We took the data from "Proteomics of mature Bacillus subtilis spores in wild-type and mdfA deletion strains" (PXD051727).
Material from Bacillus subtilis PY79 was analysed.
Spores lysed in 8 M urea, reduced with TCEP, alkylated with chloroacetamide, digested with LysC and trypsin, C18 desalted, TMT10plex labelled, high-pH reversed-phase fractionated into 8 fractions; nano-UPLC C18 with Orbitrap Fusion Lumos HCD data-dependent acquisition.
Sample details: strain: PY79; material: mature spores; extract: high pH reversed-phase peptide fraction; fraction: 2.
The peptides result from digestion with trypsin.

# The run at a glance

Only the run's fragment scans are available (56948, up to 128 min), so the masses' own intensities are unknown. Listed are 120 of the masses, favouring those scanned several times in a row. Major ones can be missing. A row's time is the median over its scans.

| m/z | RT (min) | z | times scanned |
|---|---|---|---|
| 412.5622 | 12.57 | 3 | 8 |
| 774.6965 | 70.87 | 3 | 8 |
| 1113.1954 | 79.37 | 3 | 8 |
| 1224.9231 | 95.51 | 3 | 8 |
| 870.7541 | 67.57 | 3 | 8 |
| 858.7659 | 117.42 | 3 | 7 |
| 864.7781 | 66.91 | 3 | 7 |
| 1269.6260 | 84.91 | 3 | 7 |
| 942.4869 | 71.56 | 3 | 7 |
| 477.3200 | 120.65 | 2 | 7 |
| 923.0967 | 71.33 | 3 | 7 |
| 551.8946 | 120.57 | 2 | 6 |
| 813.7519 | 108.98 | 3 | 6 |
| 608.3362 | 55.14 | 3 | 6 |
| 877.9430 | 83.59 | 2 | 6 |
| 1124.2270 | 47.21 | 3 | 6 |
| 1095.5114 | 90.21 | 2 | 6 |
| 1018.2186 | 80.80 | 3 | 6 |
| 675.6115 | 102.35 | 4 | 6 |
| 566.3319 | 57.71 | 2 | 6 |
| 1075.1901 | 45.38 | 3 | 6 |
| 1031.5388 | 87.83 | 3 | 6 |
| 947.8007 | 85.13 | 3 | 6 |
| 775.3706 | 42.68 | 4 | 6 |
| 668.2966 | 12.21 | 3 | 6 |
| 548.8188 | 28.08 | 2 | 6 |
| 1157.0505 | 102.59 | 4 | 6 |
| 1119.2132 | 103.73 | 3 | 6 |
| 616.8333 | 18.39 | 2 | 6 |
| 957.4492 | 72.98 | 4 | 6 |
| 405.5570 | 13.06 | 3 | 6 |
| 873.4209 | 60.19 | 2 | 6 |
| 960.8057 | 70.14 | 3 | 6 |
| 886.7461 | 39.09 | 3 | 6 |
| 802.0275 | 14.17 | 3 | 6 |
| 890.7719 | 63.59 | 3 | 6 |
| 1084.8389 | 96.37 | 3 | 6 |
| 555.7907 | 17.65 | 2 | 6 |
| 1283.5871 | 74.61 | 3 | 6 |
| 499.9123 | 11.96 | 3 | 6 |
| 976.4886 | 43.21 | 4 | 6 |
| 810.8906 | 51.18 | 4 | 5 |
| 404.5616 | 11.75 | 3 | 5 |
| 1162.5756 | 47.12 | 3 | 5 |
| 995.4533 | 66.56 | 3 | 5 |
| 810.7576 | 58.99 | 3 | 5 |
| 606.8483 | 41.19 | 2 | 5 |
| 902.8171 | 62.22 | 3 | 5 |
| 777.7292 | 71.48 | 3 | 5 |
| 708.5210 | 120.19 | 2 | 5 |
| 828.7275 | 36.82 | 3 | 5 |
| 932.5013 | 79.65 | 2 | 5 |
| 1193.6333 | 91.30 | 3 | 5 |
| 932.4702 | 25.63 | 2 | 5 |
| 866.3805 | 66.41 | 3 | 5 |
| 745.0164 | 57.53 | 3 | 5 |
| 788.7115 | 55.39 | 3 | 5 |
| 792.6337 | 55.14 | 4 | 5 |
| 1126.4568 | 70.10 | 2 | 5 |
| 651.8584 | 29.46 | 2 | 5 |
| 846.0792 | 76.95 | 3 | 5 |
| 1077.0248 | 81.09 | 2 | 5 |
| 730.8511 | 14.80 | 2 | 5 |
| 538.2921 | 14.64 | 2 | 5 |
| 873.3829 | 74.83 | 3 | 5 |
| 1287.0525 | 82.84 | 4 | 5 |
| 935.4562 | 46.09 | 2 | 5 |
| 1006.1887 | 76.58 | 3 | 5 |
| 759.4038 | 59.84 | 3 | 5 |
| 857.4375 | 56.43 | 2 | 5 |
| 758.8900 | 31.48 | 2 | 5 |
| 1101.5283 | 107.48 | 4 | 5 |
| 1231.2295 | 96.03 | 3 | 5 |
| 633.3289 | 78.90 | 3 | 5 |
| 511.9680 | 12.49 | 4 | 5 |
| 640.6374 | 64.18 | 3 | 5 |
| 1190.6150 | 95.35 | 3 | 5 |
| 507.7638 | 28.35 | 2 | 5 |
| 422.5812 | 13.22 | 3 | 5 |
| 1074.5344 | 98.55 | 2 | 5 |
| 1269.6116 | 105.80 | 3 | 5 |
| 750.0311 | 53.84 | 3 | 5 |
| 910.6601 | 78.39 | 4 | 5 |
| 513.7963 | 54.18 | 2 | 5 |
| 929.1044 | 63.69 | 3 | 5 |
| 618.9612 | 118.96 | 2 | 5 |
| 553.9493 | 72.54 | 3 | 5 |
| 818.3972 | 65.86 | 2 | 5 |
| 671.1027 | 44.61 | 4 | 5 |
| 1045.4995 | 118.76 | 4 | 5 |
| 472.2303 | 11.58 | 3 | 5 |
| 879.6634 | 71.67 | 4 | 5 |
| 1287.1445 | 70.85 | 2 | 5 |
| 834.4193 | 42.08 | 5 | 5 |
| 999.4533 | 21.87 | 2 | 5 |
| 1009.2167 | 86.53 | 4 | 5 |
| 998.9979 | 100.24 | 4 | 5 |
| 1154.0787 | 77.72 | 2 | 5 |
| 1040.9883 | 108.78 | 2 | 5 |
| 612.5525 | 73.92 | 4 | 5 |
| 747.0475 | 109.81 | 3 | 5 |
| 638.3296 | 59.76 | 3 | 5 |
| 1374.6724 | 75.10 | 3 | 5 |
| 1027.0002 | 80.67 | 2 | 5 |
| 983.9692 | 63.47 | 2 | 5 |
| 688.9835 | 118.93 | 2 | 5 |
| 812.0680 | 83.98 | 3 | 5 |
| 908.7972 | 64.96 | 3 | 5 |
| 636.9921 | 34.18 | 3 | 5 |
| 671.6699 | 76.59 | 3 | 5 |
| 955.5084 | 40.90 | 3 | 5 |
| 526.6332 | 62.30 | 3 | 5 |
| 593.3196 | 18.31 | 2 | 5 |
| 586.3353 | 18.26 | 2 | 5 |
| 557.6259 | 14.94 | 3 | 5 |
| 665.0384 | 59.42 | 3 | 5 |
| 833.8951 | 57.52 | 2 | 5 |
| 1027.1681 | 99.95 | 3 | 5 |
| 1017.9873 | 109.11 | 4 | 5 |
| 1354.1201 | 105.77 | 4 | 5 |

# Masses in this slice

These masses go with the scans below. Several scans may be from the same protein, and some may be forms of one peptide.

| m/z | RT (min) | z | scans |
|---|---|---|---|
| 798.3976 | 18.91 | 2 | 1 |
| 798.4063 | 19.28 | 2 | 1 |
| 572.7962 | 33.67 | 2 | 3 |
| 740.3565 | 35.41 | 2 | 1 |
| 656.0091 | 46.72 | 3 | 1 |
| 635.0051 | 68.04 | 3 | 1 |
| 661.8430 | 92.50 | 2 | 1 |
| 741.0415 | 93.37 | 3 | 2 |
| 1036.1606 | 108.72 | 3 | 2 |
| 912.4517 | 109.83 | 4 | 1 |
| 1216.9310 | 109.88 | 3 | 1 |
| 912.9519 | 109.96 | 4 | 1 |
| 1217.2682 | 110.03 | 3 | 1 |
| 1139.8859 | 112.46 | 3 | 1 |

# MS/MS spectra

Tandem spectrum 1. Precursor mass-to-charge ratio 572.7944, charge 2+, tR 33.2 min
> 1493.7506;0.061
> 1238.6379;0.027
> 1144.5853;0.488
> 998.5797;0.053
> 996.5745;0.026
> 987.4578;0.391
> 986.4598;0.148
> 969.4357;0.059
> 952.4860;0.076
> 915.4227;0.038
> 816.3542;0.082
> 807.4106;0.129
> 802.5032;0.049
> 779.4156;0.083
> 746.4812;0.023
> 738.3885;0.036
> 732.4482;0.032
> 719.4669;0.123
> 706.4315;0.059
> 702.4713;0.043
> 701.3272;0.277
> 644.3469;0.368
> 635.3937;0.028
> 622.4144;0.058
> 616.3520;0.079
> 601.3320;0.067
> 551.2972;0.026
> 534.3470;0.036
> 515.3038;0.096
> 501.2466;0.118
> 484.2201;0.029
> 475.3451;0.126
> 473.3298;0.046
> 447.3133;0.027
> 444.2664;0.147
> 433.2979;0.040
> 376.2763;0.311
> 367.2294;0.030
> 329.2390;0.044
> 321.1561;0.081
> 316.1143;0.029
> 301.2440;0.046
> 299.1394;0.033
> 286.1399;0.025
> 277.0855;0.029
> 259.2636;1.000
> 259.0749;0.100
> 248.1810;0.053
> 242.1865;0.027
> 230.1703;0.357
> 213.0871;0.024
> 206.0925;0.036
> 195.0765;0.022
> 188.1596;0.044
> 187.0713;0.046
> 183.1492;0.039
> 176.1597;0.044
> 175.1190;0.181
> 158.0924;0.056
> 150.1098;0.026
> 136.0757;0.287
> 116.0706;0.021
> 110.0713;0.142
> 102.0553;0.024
Candidates:
#1 (tmt)-VDAEYYR: 99%
Peaks accounted for: imm(E) (102.0553), imm(Y) (136.0757), y1-NH3 (158.0924), y1 (175.1190), intact tag (230.1703), a1 (301.2440), DAE internal (316.1143), y2-NH3 (321.1561), b1 (329.2390), b2 (444.2664), y3-NH3 (484.2201), y3 (501.2466), b3 (515.3038), a4 (616.3520), b4 (644.3469), y5 (701.3272), a5 (779.4156), b5 (807.4106), y6 (816.3542), p (1144.5853)

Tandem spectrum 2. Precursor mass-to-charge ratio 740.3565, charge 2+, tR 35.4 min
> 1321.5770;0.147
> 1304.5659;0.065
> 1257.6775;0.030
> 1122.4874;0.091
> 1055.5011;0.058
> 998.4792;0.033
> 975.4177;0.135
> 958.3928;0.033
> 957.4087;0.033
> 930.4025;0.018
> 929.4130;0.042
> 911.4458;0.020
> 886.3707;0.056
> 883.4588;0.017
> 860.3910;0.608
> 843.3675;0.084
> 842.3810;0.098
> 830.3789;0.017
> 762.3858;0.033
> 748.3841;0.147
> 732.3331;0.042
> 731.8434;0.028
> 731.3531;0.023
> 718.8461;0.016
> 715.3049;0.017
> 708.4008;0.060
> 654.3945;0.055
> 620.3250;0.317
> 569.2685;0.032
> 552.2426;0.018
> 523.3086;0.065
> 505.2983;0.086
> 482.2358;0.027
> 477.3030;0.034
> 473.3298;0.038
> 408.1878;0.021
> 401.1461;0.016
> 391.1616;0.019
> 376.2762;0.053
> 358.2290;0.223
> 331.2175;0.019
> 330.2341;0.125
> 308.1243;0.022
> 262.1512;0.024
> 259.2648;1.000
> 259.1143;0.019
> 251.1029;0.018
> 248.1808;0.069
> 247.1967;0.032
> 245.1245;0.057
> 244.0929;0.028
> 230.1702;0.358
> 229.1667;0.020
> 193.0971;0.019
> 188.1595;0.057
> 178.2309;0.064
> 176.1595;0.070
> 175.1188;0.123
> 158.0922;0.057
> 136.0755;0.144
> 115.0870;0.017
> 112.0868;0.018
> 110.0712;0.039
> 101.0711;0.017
Candidates:
#1 (tmt)-QFN(deam)QYSGYSR: 99%
Peaks accounted for: imm(Q) (101.0711), imm(R-NH3) (112.0868), imm(Y) (136.0755), y1-NH3 (158.0922), y1 (175.1188), intact tag (230.1702), N(deam)Q internal (244.0929), y2-NH3 (245.1245), YS internal (251.1029), y2 (262.1512), YSG internal (308.1243), a1 (330.2341), b1 (358.2290), FN(deam)Q internal (391.1616), y3-NH3 (408.1878), a2 (477.3030), y4 (482.2358), b2 (505.2983), y5-NH3 (552.2426), y5 (569.2685), b3 (620.3250), y6-NH3 (715.3049), p-H2O++ (731.3531), p-NH3++ (731.8434), y6 (732.3331), b4 (748.3841), y7-H2O (842.3810), y7-NH3 (843.3675), y7 (860.3910), b5 (911.4458), y8-H2O (957.4087), y8-NH3 (958.3928), y8 (975.4177), b6 (998.4792), b7 (1055.5011), y9 (1122.4874)

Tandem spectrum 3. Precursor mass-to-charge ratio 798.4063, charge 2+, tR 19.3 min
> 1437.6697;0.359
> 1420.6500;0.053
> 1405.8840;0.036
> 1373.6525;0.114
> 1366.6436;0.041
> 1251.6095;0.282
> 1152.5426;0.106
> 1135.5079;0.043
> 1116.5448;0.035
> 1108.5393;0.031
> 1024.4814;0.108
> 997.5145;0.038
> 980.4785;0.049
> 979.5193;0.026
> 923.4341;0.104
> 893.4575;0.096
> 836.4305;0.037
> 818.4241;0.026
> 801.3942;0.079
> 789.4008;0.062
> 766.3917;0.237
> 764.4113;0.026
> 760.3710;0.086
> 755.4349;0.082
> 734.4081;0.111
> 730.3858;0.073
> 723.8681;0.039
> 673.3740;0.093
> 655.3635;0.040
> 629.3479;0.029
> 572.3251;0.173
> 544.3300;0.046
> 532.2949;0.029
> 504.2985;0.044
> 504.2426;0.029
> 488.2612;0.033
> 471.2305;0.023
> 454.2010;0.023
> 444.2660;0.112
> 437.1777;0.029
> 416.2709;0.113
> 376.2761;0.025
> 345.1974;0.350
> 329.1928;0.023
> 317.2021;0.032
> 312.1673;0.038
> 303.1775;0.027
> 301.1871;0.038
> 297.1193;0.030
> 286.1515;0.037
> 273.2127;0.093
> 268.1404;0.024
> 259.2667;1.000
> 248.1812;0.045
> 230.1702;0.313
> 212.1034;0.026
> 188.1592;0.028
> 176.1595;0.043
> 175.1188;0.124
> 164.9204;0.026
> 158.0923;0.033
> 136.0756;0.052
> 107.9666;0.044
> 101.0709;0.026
Candidates:
#1 (tmt)-DVQTYGSQGQQR: 99%
Peaks accounted for: imm(Q) (101.0709), imm(Y) (136.0756), y1-NH3 (158.0923), y1 (175.1188), intact tag (230.1702), y2-NH3 (286.1515), y2 (303.1775), a1 (317.2021), b1 (345.1974), a2 (416.2709), b2 (444.2660), y4-NH3 (471.2305), y4 (488.2612), a3 (544.3300), b3 (572.3251), b4-H2O (655.3635), b4 (673.3740), y7 (760.3710), p-H2O++ (789.4008), b5-H2O (818.4241), b5 (836.4305), b6 (893.4575), y8 (923.4341), y9 (1024.4814), b8 (1108.5393), y10-NH3 (1135.5079), y10 (1152.5426), y11 (1251.6095)

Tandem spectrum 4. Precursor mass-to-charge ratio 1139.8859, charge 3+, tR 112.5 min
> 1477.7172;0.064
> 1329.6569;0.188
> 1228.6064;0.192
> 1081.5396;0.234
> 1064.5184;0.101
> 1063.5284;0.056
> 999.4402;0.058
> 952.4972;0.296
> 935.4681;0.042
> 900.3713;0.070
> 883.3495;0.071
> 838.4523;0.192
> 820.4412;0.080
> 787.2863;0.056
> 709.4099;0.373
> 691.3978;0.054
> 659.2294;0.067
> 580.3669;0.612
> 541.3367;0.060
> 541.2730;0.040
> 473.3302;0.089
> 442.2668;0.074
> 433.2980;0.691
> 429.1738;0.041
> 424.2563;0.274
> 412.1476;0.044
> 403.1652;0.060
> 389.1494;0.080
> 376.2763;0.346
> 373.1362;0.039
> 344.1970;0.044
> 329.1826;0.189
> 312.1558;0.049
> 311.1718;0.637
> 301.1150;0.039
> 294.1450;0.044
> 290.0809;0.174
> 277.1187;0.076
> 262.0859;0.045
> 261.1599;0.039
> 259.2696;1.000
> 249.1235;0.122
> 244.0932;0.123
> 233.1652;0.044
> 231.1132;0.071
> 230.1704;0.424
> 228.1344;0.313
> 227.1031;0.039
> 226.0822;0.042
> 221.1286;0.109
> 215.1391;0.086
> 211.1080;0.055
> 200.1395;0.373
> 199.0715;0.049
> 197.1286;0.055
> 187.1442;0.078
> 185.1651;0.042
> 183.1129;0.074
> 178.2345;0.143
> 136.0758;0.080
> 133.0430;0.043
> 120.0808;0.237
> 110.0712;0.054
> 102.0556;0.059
Candidates:
#1 NITIVDDQGNEQLC(cam)EVLFTFENEEFGK(tmt): 99%
Peaks accounted for: imm(E) (102.0556), imm(F) (120.0808), imm(C(cam)) (133.0430), IT-CO internal (187.1442), IT-H2O internal (197.1286), a2 (200.1395), b2-NH3 (211.1080), IT internal (215.1391), FT-CO internal (221.1286), b2 (228.1344), intact tag (230.1704), FT-H2O internal (231.1132), LF-CO internal (233.1652), DQ internal (244.0932), FT internal (249.1235), LF internal (261.1599), C(cam)E-CO internal (262.0859), FE internal (277.1187), C(cam)E internal (290.0809), DQG internal (301.1150), b3-H2O (311.1718), b3-NH3 (312.1558), b3 (329.1826), ENE internal (373.1362), y1 (376.2763), C(cam)EV internal (389.1494), LC(cam)E internal (403.1652), b4-H2O (424.2563), QGNE internal (429.1738), y2 (433.2980), b4 (442.2668), y7++ (541.2730), b5 (541.3367), y3 (580.3669), y4-H2O (691.3978), y4 (709.4099), y5-H2O (820.4412), y5 (838.4523), y6-NH3 (935.4681), y6 (952.4972), y7-H2O (1063.5284), y7-NH3 (1064.5184), y7 (1081.5396), y8 (1228.6064), y9 (1329.6569)

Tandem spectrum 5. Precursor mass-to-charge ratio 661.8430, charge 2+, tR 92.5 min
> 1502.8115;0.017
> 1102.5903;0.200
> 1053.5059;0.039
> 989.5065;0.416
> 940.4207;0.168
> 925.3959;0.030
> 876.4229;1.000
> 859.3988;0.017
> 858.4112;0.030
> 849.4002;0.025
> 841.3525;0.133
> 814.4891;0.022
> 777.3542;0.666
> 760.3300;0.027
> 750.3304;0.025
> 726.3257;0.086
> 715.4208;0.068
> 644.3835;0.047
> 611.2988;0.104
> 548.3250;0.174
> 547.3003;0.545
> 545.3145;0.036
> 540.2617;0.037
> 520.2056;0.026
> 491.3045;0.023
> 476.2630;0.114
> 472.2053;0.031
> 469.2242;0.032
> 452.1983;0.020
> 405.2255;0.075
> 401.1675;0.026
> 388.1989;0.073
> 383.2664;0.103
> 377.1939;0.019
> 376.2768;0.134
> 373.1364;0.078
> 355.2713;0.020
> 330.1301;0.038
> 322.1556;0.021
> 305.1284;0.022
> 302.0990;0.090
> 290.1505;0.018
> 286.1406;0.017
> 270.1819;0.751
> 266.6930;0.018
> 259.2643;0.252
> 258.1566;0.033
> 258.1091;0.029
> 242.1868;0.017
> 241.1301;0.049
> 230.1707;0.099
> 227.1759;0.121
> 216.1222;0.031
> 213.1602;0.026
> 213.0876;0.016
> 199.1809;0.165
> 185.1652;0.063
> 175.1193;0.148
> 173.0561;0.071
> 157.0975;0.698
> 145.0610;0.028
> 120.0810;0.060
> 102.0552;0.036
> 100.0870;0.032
Candidates: unidentified

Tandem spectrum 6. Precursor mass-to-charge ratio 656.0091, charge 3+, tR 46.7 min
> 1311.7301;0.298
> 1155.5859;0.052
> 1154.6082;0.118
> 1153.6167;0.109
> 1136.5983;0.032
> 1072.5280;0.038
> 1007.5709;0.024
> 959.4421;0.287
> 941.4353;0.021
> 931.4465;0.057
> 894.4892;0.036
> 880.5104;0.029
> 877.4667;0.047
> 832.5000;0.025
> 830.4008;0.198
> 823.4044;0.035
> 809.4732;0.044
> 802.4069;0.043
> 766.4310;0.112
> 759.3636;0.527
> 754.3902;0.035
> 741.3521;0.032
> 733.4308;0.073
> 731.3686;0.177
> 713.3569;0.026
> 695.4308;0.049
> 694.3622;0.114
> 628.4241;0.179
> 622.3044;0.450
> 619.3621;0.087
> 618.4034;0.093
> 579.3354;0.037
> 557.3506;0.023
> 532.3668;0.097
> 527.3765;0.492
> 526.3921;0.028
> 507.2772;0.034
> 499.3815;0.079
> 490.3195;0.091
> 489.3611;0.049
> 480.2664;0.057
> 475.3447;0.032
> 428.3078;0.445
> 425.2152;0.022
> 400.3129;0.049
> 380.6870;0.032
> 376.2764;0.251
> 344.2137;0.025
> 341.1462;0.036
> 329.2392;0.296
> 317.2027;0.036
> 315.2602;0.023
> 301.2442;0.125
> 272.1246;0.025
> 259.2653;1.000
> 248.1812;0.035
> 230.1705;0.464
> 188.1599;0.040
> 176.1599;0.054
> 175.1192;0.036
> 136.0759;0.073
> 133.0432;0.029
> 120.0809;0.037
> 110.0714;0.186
Candidates:
#1 (tmt)-NYDHAELQFENK(tmt): 99%
Peaks accounted for: imm(H) (110.0714), imm(F) (120.0809), imm(Y) (136.0759), intact tag (230.1705), b1 (344.2137), y1 (376.2764), y2 (490.3195), b2 (507.2772), y3 (619.3621), b3 (622.3044), a4 (731.3686), b4-H2O (741.3521), b4 (759.3636), y4 (766.4310), a5 (802.4069), b5 (830.4008), y5-NH3 (877.4667), y5 (894.4892), a6 (931.4465), b6-H2O (941.4353), b6 (959.4421), y6 (1007.5709), b7 (1072.5280)

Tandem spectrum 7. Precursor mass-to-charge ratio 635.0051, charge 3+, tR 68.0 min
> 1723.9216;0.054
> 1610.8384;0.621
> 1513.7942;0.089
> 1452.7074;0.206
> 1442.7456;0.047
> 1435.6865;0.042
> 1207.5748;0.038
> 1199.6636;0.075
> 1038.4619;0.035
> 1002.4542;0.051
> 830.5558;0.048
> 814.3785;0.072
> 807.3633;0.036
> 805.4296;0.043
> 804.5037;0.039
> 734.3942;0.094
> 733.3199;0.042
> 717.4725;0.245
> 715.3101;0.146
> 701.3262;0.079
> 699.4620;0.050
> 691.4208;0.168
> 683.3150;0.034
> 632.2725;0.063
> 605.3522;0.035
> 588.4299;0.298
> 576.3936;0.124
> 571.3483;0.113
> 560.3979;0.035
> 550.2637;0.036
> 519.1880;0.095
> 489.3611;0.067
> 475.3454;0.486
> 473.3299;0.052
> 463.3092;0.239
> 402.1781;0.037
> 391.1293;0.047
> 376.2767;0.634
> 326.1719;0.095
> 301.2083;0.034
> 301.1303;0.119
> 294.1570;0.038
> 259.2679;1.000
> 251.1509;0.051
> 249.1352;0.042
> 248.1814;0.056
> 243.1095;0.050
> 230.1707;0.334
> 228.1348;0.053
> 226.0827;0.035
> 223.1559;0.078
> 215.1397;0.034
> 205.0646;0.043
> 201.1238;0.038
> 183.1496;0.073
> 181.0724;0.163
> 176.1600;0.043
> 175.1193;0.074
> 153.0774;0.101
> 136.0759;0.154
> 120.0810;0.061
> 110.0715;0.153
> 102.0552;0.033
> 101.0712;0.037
Candidates:
#1 YHTALDVSDPLDLSK(tmt): 99%
Peaks accounted for: imm(H) (110.0715), imm(Y) (136.0759), y2-H2O++ (223.1559), intact tag (230.1707), b2 (301.1303), DPL internal (326.1719), y1 (376.2767), b3 (402.1781), y2 (463.3092), y3 (576.3936), b6-H2O (683.3150), y4 (691.4208), b6 (701.3262), y5 (804.5037), b9 (1002.4542)

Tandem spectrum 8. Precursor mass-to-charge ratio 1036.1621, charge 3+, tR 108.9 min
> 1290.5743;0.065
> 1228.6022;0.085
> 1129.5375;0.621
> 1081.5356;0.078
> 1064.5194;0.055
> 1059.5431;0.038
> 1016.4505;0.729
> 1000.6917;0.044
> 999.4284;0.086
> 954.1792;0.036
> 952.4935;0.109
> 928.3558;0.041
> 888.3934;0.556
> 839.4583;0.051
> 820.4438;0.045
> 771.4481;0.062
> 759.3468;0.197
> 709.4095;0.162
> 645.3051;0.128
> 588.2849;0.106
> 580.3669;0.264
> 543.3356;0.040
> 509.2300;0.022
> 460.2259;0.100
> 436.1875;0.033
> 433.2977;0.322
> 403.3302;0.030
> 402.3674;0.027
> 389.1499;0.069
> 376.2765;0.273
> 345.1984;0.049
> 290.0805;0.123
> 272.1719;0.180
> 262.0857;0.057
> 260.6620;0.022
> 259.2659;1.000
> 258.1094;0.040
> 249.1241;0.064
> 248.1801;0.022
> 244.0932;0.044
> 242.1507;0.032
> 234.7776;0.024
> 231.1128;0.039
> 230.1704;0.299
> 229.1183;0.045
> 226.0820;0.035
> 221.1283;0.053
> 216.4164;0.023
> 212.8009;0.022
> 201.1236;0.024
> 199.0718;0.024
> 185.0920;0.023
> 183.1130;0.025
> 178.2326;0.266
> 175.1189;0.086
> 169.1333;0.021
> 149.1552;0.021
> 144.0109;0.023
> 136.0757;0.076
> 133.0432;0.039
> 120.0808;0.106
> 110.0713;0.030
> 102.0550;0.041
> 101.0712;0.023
Compared with scan 4, the neutral mass is about 311.17 Da lighter. Shared peaks include scan 4's y1, y2, y3, y4, y6, y7 and y8.
Candidates:
#1 (tmt)-DDQGNEQLC(cam)EVLFTFENEEFGK(tmt): 99%
Peaks accounted for: imm(Q) (101.0712), imm(E) (102.0550), imm(F) (120.0808), imm(C(cam)) (133.0432), EV-CO internal (201.1236), FT-CO internal (221.1283), EV internal (229.1183), intact tag (230.1704), FT-H2O internal (231.1128), QL internal (242.1507), DQ internal (244.0932), FT internal (249.1241), EQ internal (258.1094), C(cam)E-CO internal (262.0857), C(cam)E internal (290.0805), b1 (345.1984), y1 (376.2765), C(cam)EV internal (389.1499), y2 (433.2977), b2 (460.2259), y3 (580.3669), b3 (588.2849), b4 (645.3051), y4 (709.4095), b5 (759.3468), y5-H2O (820.4438), b6 (888.3934), y6 (952.4935), b7-NH3 (999.4284), b7 (1016.4505), y7-NH3 (1064.5194), y7 (1081.5356), b8 (1129.5375), y8 (1228.6022)

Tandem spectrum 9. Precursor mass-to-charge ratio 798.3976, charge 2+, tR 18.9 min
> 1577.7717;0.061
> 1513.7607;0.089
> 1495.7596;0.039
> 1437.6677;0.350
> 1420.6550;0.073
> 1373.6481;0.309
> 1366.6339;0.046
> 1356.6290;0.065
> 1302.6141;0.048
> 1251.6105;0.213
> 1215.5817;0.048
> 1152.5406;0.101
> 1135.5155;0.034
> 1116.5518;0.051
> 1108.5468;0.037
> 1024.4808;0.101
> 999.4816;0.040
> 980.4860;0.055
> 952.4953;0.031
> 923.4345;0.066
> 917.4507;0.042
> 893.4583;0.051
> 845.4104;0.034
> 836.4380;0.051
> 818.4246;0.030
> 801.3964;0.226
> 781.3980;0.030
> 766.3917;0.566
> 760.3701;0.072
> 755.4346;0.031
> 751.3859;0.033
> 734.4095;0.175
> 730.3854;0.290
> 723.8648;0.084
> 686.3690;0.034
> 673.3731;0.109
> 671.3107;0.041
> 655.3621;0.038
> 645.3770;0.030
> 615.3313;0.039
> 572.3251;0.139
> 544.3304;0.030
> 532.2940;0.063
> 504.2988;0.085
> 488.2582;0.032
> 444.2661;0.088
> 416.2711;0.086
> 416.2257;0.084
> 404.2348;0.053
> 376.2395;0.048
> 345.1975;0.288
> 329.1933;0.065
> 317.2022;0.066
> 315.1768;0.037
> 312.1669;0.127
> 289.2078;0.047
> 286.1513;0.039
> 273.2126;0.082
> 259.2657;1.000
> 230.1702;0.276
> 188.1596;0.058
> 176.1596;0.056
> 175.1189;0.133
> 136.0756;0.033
Same precursor as scan 3 and at about the same time. Shared peaks include that scan's b8, y1, y4, y7, y8, y9, y10 and y11.
Candidates:
#1 (tmt)-DVQTYGSQGQQR: 90%
Peaks accounted for: imm(Y) (136.0756), y1 (175.1189), intact tag (230.1702), y2-NH3 (286.1513), a1 (317.2022), b1 (345.1975), a2 (416.2711), b2 (444.2661), y4 (488.2582), a3 (544.3304), b3 (572.3251), a4 (645.3770), b4-H2O (655.3621), b4 (673.3731), y7 (760.3701), b5-H2O (818.4246), b5 (836.4380), b6 (893.4583), y8 (923.4345), a7 (952.4953), b7 (980.4860), y9 (1024.4808), b8 (1108.5468), y10-NH3 (1135.5155), y10 (1152.5406), y11 (1251.6105)

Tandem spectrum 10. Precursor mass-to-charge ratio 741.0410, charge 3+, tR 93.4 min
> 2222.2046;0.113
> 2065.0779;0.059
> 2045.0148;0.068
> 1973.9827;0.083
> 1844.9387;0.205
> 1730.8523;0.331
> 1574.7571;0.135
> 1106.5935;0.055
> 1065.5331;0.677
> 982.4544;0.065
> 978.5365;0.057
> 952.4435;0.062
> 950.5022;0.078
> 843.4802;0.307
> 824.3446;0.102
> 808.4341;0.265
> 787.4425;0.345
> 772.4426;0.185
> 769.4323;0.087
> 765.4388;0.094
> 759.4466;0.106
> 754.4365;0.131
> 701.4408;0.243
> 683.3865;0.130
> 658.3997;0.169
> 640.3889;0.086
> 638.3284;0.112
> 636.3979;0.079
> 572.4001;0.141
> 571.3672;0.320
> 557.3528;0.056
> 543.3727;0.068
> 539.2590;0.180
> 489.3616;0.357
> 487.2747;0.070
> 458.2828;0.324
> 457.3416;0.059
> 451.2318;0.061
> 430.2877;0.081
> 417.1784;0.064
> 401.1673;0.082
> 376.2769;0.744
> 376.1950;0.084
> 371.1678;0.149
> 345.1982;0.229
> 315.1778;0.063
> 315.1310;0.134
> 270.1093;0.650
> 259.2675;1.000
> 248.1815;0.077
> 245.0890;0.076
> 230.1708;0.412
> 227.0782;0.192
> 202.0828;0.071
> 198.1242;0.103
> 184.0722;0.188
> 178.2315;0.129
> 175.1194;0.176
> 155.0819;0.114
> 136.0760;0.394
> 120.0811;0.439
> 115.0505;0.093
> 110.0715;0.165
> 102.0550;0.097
Candidates:
#1 (tmt)-M(ox)NDQFK(succ)DIPEDIRVR: 85%
Peaks accounted for: imm(E) (102.0550), imm(F) (120.0811), y1 (175.1194), intact tag (230.1708), y3 (430.2877), y4 (543.3727), y5-H2O (640.3889), y5 (658.3997), y6-H2O (769.4323), y6 (787.4425), y12++ (808.4341), y13 (1730.8523), y14 (1844.9387)

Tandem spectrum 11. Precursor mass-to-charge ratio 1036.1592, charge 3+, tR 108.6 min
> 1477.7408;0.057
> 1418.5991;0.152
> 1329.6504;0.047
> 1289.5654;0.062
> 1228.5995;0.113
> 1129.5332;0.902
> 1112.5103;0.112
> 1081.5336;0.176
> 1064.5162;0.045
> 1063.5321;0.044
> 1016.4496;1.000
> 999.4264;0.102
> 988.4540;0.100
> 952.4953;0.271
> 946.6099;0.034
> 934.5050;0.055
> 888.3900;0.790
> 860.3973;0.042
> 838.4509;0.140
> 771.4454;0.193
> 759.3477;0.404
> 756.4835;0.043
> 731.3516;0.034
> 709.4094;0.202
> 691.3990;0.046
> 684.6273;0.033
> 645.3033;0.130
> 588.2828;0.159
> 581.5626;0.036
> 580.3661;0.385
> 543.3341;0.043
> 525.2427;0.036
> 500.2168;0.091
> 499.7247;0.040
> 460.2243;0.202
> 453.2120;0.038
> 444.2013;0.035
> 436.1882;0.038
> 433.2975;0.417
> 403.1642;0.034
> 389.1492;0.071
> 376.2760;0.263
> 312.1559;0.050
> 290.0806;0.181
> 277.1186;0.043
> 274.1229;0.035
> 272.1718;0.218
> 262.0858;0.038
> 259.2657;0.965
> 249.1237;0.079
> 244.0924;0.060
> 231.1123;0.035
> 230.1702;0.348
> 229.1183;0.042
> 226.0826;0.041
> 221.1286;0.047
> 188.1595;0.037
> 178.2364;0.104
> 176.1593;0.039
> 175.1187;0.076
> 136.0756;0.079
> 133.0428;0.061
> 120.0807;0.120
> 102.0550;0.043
Same precursor as scan 8 and at about the same time. Shared peaks include scan 8's b8, y1, y2, y3, y4, y6, y7 and y8.
Candidates:
#1 (tmt)-DDQGNEQLC(cam)EVLFTFENEEFGK(tmt): 99%
Peaks accounted for: imm(E) (102.0550), imm(F) (120.0807), imm(C(cam)) (133.0428), FT-CO internal (221.1286), EV internal (229.1183), intact tag (230.1702), FT-H2O internal (231.1123), DQ internal (244.0924), FT internal (249.1237), C(cam)E-CO internal (262.0858), LC(cam) internal (274.1229), FE internal (277.1186), C(cam)E internal (290.0806), y1 (376.2760), C(cam)EV internal (389.1492), LC(cam)E internal (403.1642), y2 (433.2975), b2 (460.2243), y3 (580.3661), b3 (588.2828), b4 (645.3033), y4-H2O (691.3990), y4 (709.4094), a5 (731.3516), b5 (759.3477), y5 (838.4509), a6 (860.3973), b6 (888.3900), y6 (952.4953), a7 (988.4540), b7-NH3 (999.4264), b7 (1016.4496), y7-H2O (1063.5321), y7-NH3 (1064.5162), y7 (1081.5336), b8-NH3 (1112.5103), b8 (1129.5332), y8 (1228.5995), b9 (1289.5654), y9 (1329.6504), b10 (1418.5991)

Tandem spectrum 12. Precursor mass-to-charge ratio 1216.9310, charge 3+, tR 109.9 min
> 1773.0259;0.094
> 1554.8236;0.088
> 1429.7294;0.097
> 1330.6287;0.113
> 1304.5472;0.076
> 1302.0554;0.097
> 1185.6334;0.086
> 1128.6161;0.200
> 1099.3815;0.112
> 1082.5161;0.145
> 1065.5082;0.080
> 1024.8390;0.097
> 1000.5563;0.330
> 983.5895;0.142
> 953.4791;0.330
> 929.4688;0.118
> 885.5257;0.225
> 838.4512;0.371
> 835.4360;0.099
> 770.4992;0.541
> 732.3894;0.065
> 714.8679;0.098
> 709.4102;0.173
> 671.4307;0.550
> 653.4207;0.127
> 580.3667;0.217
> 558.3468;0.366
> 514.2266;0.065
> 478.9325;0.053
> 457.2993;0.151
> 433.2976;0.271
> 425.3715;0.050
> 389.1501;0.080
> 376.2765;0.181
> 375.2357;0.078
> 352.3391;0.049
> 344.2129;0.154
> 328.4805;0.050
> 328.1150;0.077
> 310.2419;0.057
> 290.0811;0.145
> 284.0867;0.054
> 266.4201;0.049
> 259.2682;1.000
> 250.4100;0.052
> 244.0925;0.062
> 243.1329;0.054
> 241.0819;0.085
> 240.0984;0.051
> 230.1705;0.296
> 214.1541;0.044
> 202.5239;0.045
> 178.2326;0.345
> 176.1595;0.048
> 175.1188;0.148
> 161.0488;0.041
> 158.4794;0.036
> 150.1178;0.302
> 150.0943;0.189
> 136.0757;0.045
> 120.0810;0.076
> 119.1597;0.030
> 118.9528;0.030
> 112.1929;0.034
Candidates:
#1 (tmt)-NITIVDDQGNEQLC(cam)EVLFTFEN(deam)EEFGK(tmt) as its M+1 isotope: 90%
Peaks accounted for: imm(F) (120.0810), intact tag (230.1705), DQ internal (244.0925), C(cam)E internal (290.0811), b1 (344.2129), y1 (376.2765), C(cam)EV internal (389.1501), y2 (433.2976), b2 (457.2993), b3 (558.3468), y3 (580.3667), b4-H2O (653.4207), b4 (671.4307), y4 (709.4102), b5 (770.4992), y5 (838.4512), b6 (885.5257), y6 (953.4791), b7 (1000.5563), y7 (1082.5161), b8 (1128.6161), b9 (1185.6334), y9 (1330.6287)

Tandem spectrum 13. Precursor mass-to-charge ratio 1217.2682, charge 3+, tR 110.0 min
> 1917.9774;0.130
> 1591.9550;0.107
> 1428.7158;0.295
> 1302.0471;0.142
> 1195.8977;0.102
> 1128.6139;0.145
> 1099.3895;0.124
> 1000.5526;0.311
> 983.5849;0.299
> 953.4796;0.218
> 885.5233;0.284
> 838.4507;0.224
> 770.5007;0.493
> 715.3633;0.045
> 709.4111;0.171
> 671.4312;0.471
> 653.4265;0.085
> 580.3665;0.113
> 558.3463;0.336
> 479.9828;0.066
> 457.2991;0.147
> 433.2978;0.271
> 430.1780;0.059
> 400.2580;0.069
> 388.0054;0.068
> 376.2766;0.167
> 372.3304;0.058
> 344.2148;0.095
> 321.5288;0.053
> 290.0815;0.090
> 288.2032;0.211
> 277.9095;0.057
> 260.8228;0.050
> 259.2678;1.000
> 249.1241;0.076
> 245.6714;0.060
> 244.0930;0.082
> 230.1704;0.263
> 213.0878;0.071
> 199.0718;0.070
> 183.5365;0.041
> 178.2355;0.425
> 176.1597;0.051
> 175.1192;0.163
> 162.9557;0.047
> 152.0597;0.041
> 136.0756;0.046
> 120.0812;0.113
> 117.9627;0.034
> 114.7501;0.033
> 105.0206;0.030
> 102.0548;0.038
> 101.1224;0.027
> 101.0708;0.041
Candidates:
#1 (tmt)-NITIVDDQGNEQLC(cam)EVLFTFEN(deam)EEFGK(tmt) as its M+2 isotope: 90%
Peaks accounted for: imm(Q) (101.0708), imm(E) (102.0548), imm(F) (120.0812), intact tag (230.1704), DQ internal (244.0930), FT internal (249.1241), C(cam)E internal (290.0815), b1 (344.2148), y1 (376.2766), y2 (433.2978), b2 (457.2991), b3 (558.3463), y3 (580.3665), b4-H2O (653.4265), b4 (671.4312), y4 (709.4111), b5 (770.5007), y5 (838.4507), b6 (885.5233), y6 (953.4796), b7 (1000.5526), b8 (1128.6139), b11 (1428.7158)

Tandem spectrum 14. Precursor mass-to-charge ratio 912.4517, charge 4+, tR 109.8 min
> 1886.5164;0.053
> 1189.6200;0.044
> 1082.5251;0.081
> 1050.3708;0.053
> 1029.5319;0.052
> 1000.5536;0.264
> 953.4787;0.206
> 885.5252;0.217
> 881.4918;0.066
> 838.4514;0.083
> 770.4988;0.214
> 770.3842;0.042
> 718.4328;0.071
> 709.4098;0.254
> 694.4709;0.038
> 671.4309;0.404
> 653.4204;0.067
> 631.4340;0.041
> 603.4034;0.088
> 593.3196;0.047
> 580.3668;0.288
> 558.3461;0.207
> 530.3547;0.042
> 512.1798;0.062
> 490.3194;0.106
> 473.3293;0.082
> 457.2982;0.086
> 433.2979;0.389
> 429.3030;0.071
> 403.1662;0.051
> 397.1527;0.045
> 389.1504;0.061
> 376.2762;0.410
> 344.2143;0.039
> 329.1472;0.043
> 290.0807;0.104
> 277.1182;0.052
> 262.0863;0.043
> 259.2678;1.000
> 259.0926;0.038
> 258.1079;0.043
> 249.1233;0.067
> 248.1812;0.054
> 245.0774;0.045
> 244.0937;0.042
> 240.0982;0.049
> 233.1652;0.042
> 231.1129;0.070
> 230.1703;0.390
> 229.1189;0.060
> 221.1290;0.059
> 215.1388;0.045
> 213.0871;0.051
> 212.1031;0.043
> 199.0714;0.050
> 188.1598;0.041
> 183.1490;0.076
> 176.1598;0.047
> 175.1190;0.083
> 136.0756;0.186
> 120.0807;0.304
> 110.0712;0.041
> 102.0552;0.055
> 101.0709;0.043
Relative to scan 4, the neutral mass is about 229.14 Da heavier. Recurring here: scan 4's y1, y2, y3, y4 and y5.
Candidates:
#1 (tmt)-NITIVDDQGNEQLC(cam)EVLFTFENEEFGK(tmt): 90%
Peaks accounted for: imm(Q) (101.0709), imm(E) (102.0552), imm(F) (120.0807), IT internal (215.1388), FT-CO internal (221.1290), EV internal (229.1189), intact tag (230.1703), FT-H2O internal (231.1129), EQ-H2O internal (240.0982), DQ internal (244.0937), FT internal (249.1233), EQ internal (258.1079), EE internal (259.0926), C(cam)E-CO internal (262.0863), FE internal (277.1182), C(cam)E internal (290.0807), b1 (344.2143), y1 (376.2762), C(cam)EV internal (389.1504), LC(cam)E internal (403.1662), a2 (429.3030), y2 (433.2979), b2 (457.2982), a3 (530.3547), b3 (558.3461), y3 (580.3668), b4-H2O (653.4204), b4 (671.4309), y4 (709.4098), b5 (770.4988), y5 (838.4514), b6 (885.5252), b7 (1000.5536)

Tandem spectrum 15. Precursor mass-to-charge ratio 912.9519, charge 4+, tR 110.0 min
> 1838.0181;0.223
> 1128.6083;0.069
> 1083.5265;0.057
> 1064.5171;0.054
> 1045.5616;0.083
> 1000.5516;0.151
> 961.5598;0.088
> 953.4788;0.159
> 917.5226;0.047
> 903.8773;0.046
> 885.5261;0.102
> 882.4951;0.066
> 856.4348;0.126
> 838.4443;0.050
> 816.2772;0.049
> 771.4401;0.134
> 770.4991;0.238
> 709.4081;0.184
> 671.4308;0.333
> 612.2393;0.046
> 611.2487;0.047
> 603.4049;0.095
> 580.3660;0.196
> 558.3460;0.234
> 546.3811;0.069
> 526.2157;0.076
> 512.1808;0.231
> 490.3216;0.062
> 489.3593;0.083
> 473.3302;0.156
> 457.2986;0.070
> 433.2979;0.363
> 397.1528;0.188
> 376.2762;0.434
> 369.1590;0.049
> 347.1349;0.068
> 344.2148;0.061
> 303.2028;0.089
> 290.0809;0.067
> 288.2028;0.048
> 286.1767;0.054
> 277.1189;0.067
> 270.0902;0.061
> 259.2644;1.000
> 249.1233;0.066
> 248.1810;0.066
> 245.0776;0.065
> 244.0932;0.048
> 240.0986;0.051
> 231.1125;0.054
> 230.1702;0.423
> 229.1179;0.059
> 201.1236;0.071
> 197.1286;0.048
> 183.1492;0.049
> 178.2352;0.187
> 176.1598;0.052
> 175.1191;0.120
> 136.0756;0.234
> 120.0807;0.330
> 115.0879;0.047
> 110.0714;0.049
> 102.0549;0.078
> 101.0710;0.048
Candidates:
#1 (tmt)-NITIVDDQGNEQLC(cam)EVLFTFEN(deam)EEFGK(tmt) as its M+1 isotope: 80%
Peaks accounted for: imm(Q) (101.0710), imm(E) (102.0549), imm(F) (120.0807), intact tag (230.1702), b1 (344.2148), y1 (376.2762), y2 (433.2979), b2 (457.2986), b3 (558.3460), y3 (580.3660), b4 (671.4308), y4 (709.4081), b5 (770.4991), y5 (838.4443), b6 (885.5261), y6 (953.4788), b7 (1000.5516), y7-H2O (1064.5171), b8 (1128.6083)

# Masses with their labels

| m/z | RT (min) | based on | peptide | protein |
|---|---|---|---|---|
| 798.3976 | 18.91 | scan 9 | (tmt)-DVQTYGSQGQQR | recF |
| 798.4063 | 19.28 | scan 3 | (tmt)-DVQTYGSQGQQR | recF |
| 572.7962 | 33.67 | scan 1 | (tmt)-VDAEYYR | cotJB |
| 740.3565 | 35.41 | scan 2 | (tmt)-QFN(deam)QYSGYSR | cotJB |
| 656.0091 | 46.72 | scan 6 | (tmt)-NYDHAELQFENK(tmt) | recF |
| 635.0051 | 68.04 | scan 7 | YHTALDVSDPLDLSK(tmt) | recF |
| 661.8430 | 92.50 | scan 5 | unassigned | - |
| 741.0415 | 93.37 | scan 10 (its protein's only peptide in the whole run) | (tmt)-M(ox)NDQFK(succ)DIPEDIRVR | Uncharacterized protein (A0A8I1WC87) (rests on one peptide) |
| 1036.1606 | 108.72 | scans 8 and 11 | (tmt)-DDQGNEQLC(cam)EVLFTFENEEFGK(tmt) | yrzB |
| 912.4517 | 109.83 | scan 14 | (tmt)-NITIVDDQGNEQLC(cam)EVLFTFENEEFGK(tmt) | yrzB |
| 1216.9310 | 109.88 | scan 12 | (tmt)-NITIVDDQGNEQLC(cam)EVLFTFEN(deam)EEFGK(tmt) as its M+1 isotope | yrzB |
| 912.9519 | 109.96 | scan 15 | (tmt)-NITIVDDQGNEQLC(cam)EVLFTFEN(deam)EEFGK(tmt) as its M+1 isotope (uncertain) | yrzB, if the peptide is right |
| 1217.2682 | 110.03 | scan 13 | (tmt)-NITIVDDQGNEQLC(cam)EVLFTFEN(deam)EEFGK(tmt) as its M+2 isotope | yrzB |
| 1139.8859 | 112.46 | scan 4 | NITIVDDQGNEQLC(cam)EVLFTFENEEFGK(tmt) | yrzB |

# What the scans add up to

- Scans 1 and 2: 2 peptides of Protein CotJB (cotJB, Q45537). These scans cover residues 5-11 and 42-51 of its 87 residues.
- Scans 3, 6, 7 and 9: 3 peptides of DNA replication and repair protein RecF (recF, P05651). These scans cover residues 13-24, 225-239 and 278-289 of its 370 residues.
- Scans 4, 8, 11, 12, 13 and 14: 2 peptides of UPF0473 protein YrzB (yrzB, O34828). These scans cover residues 7-33 of its 93 residues. Scan 15 may belong here too.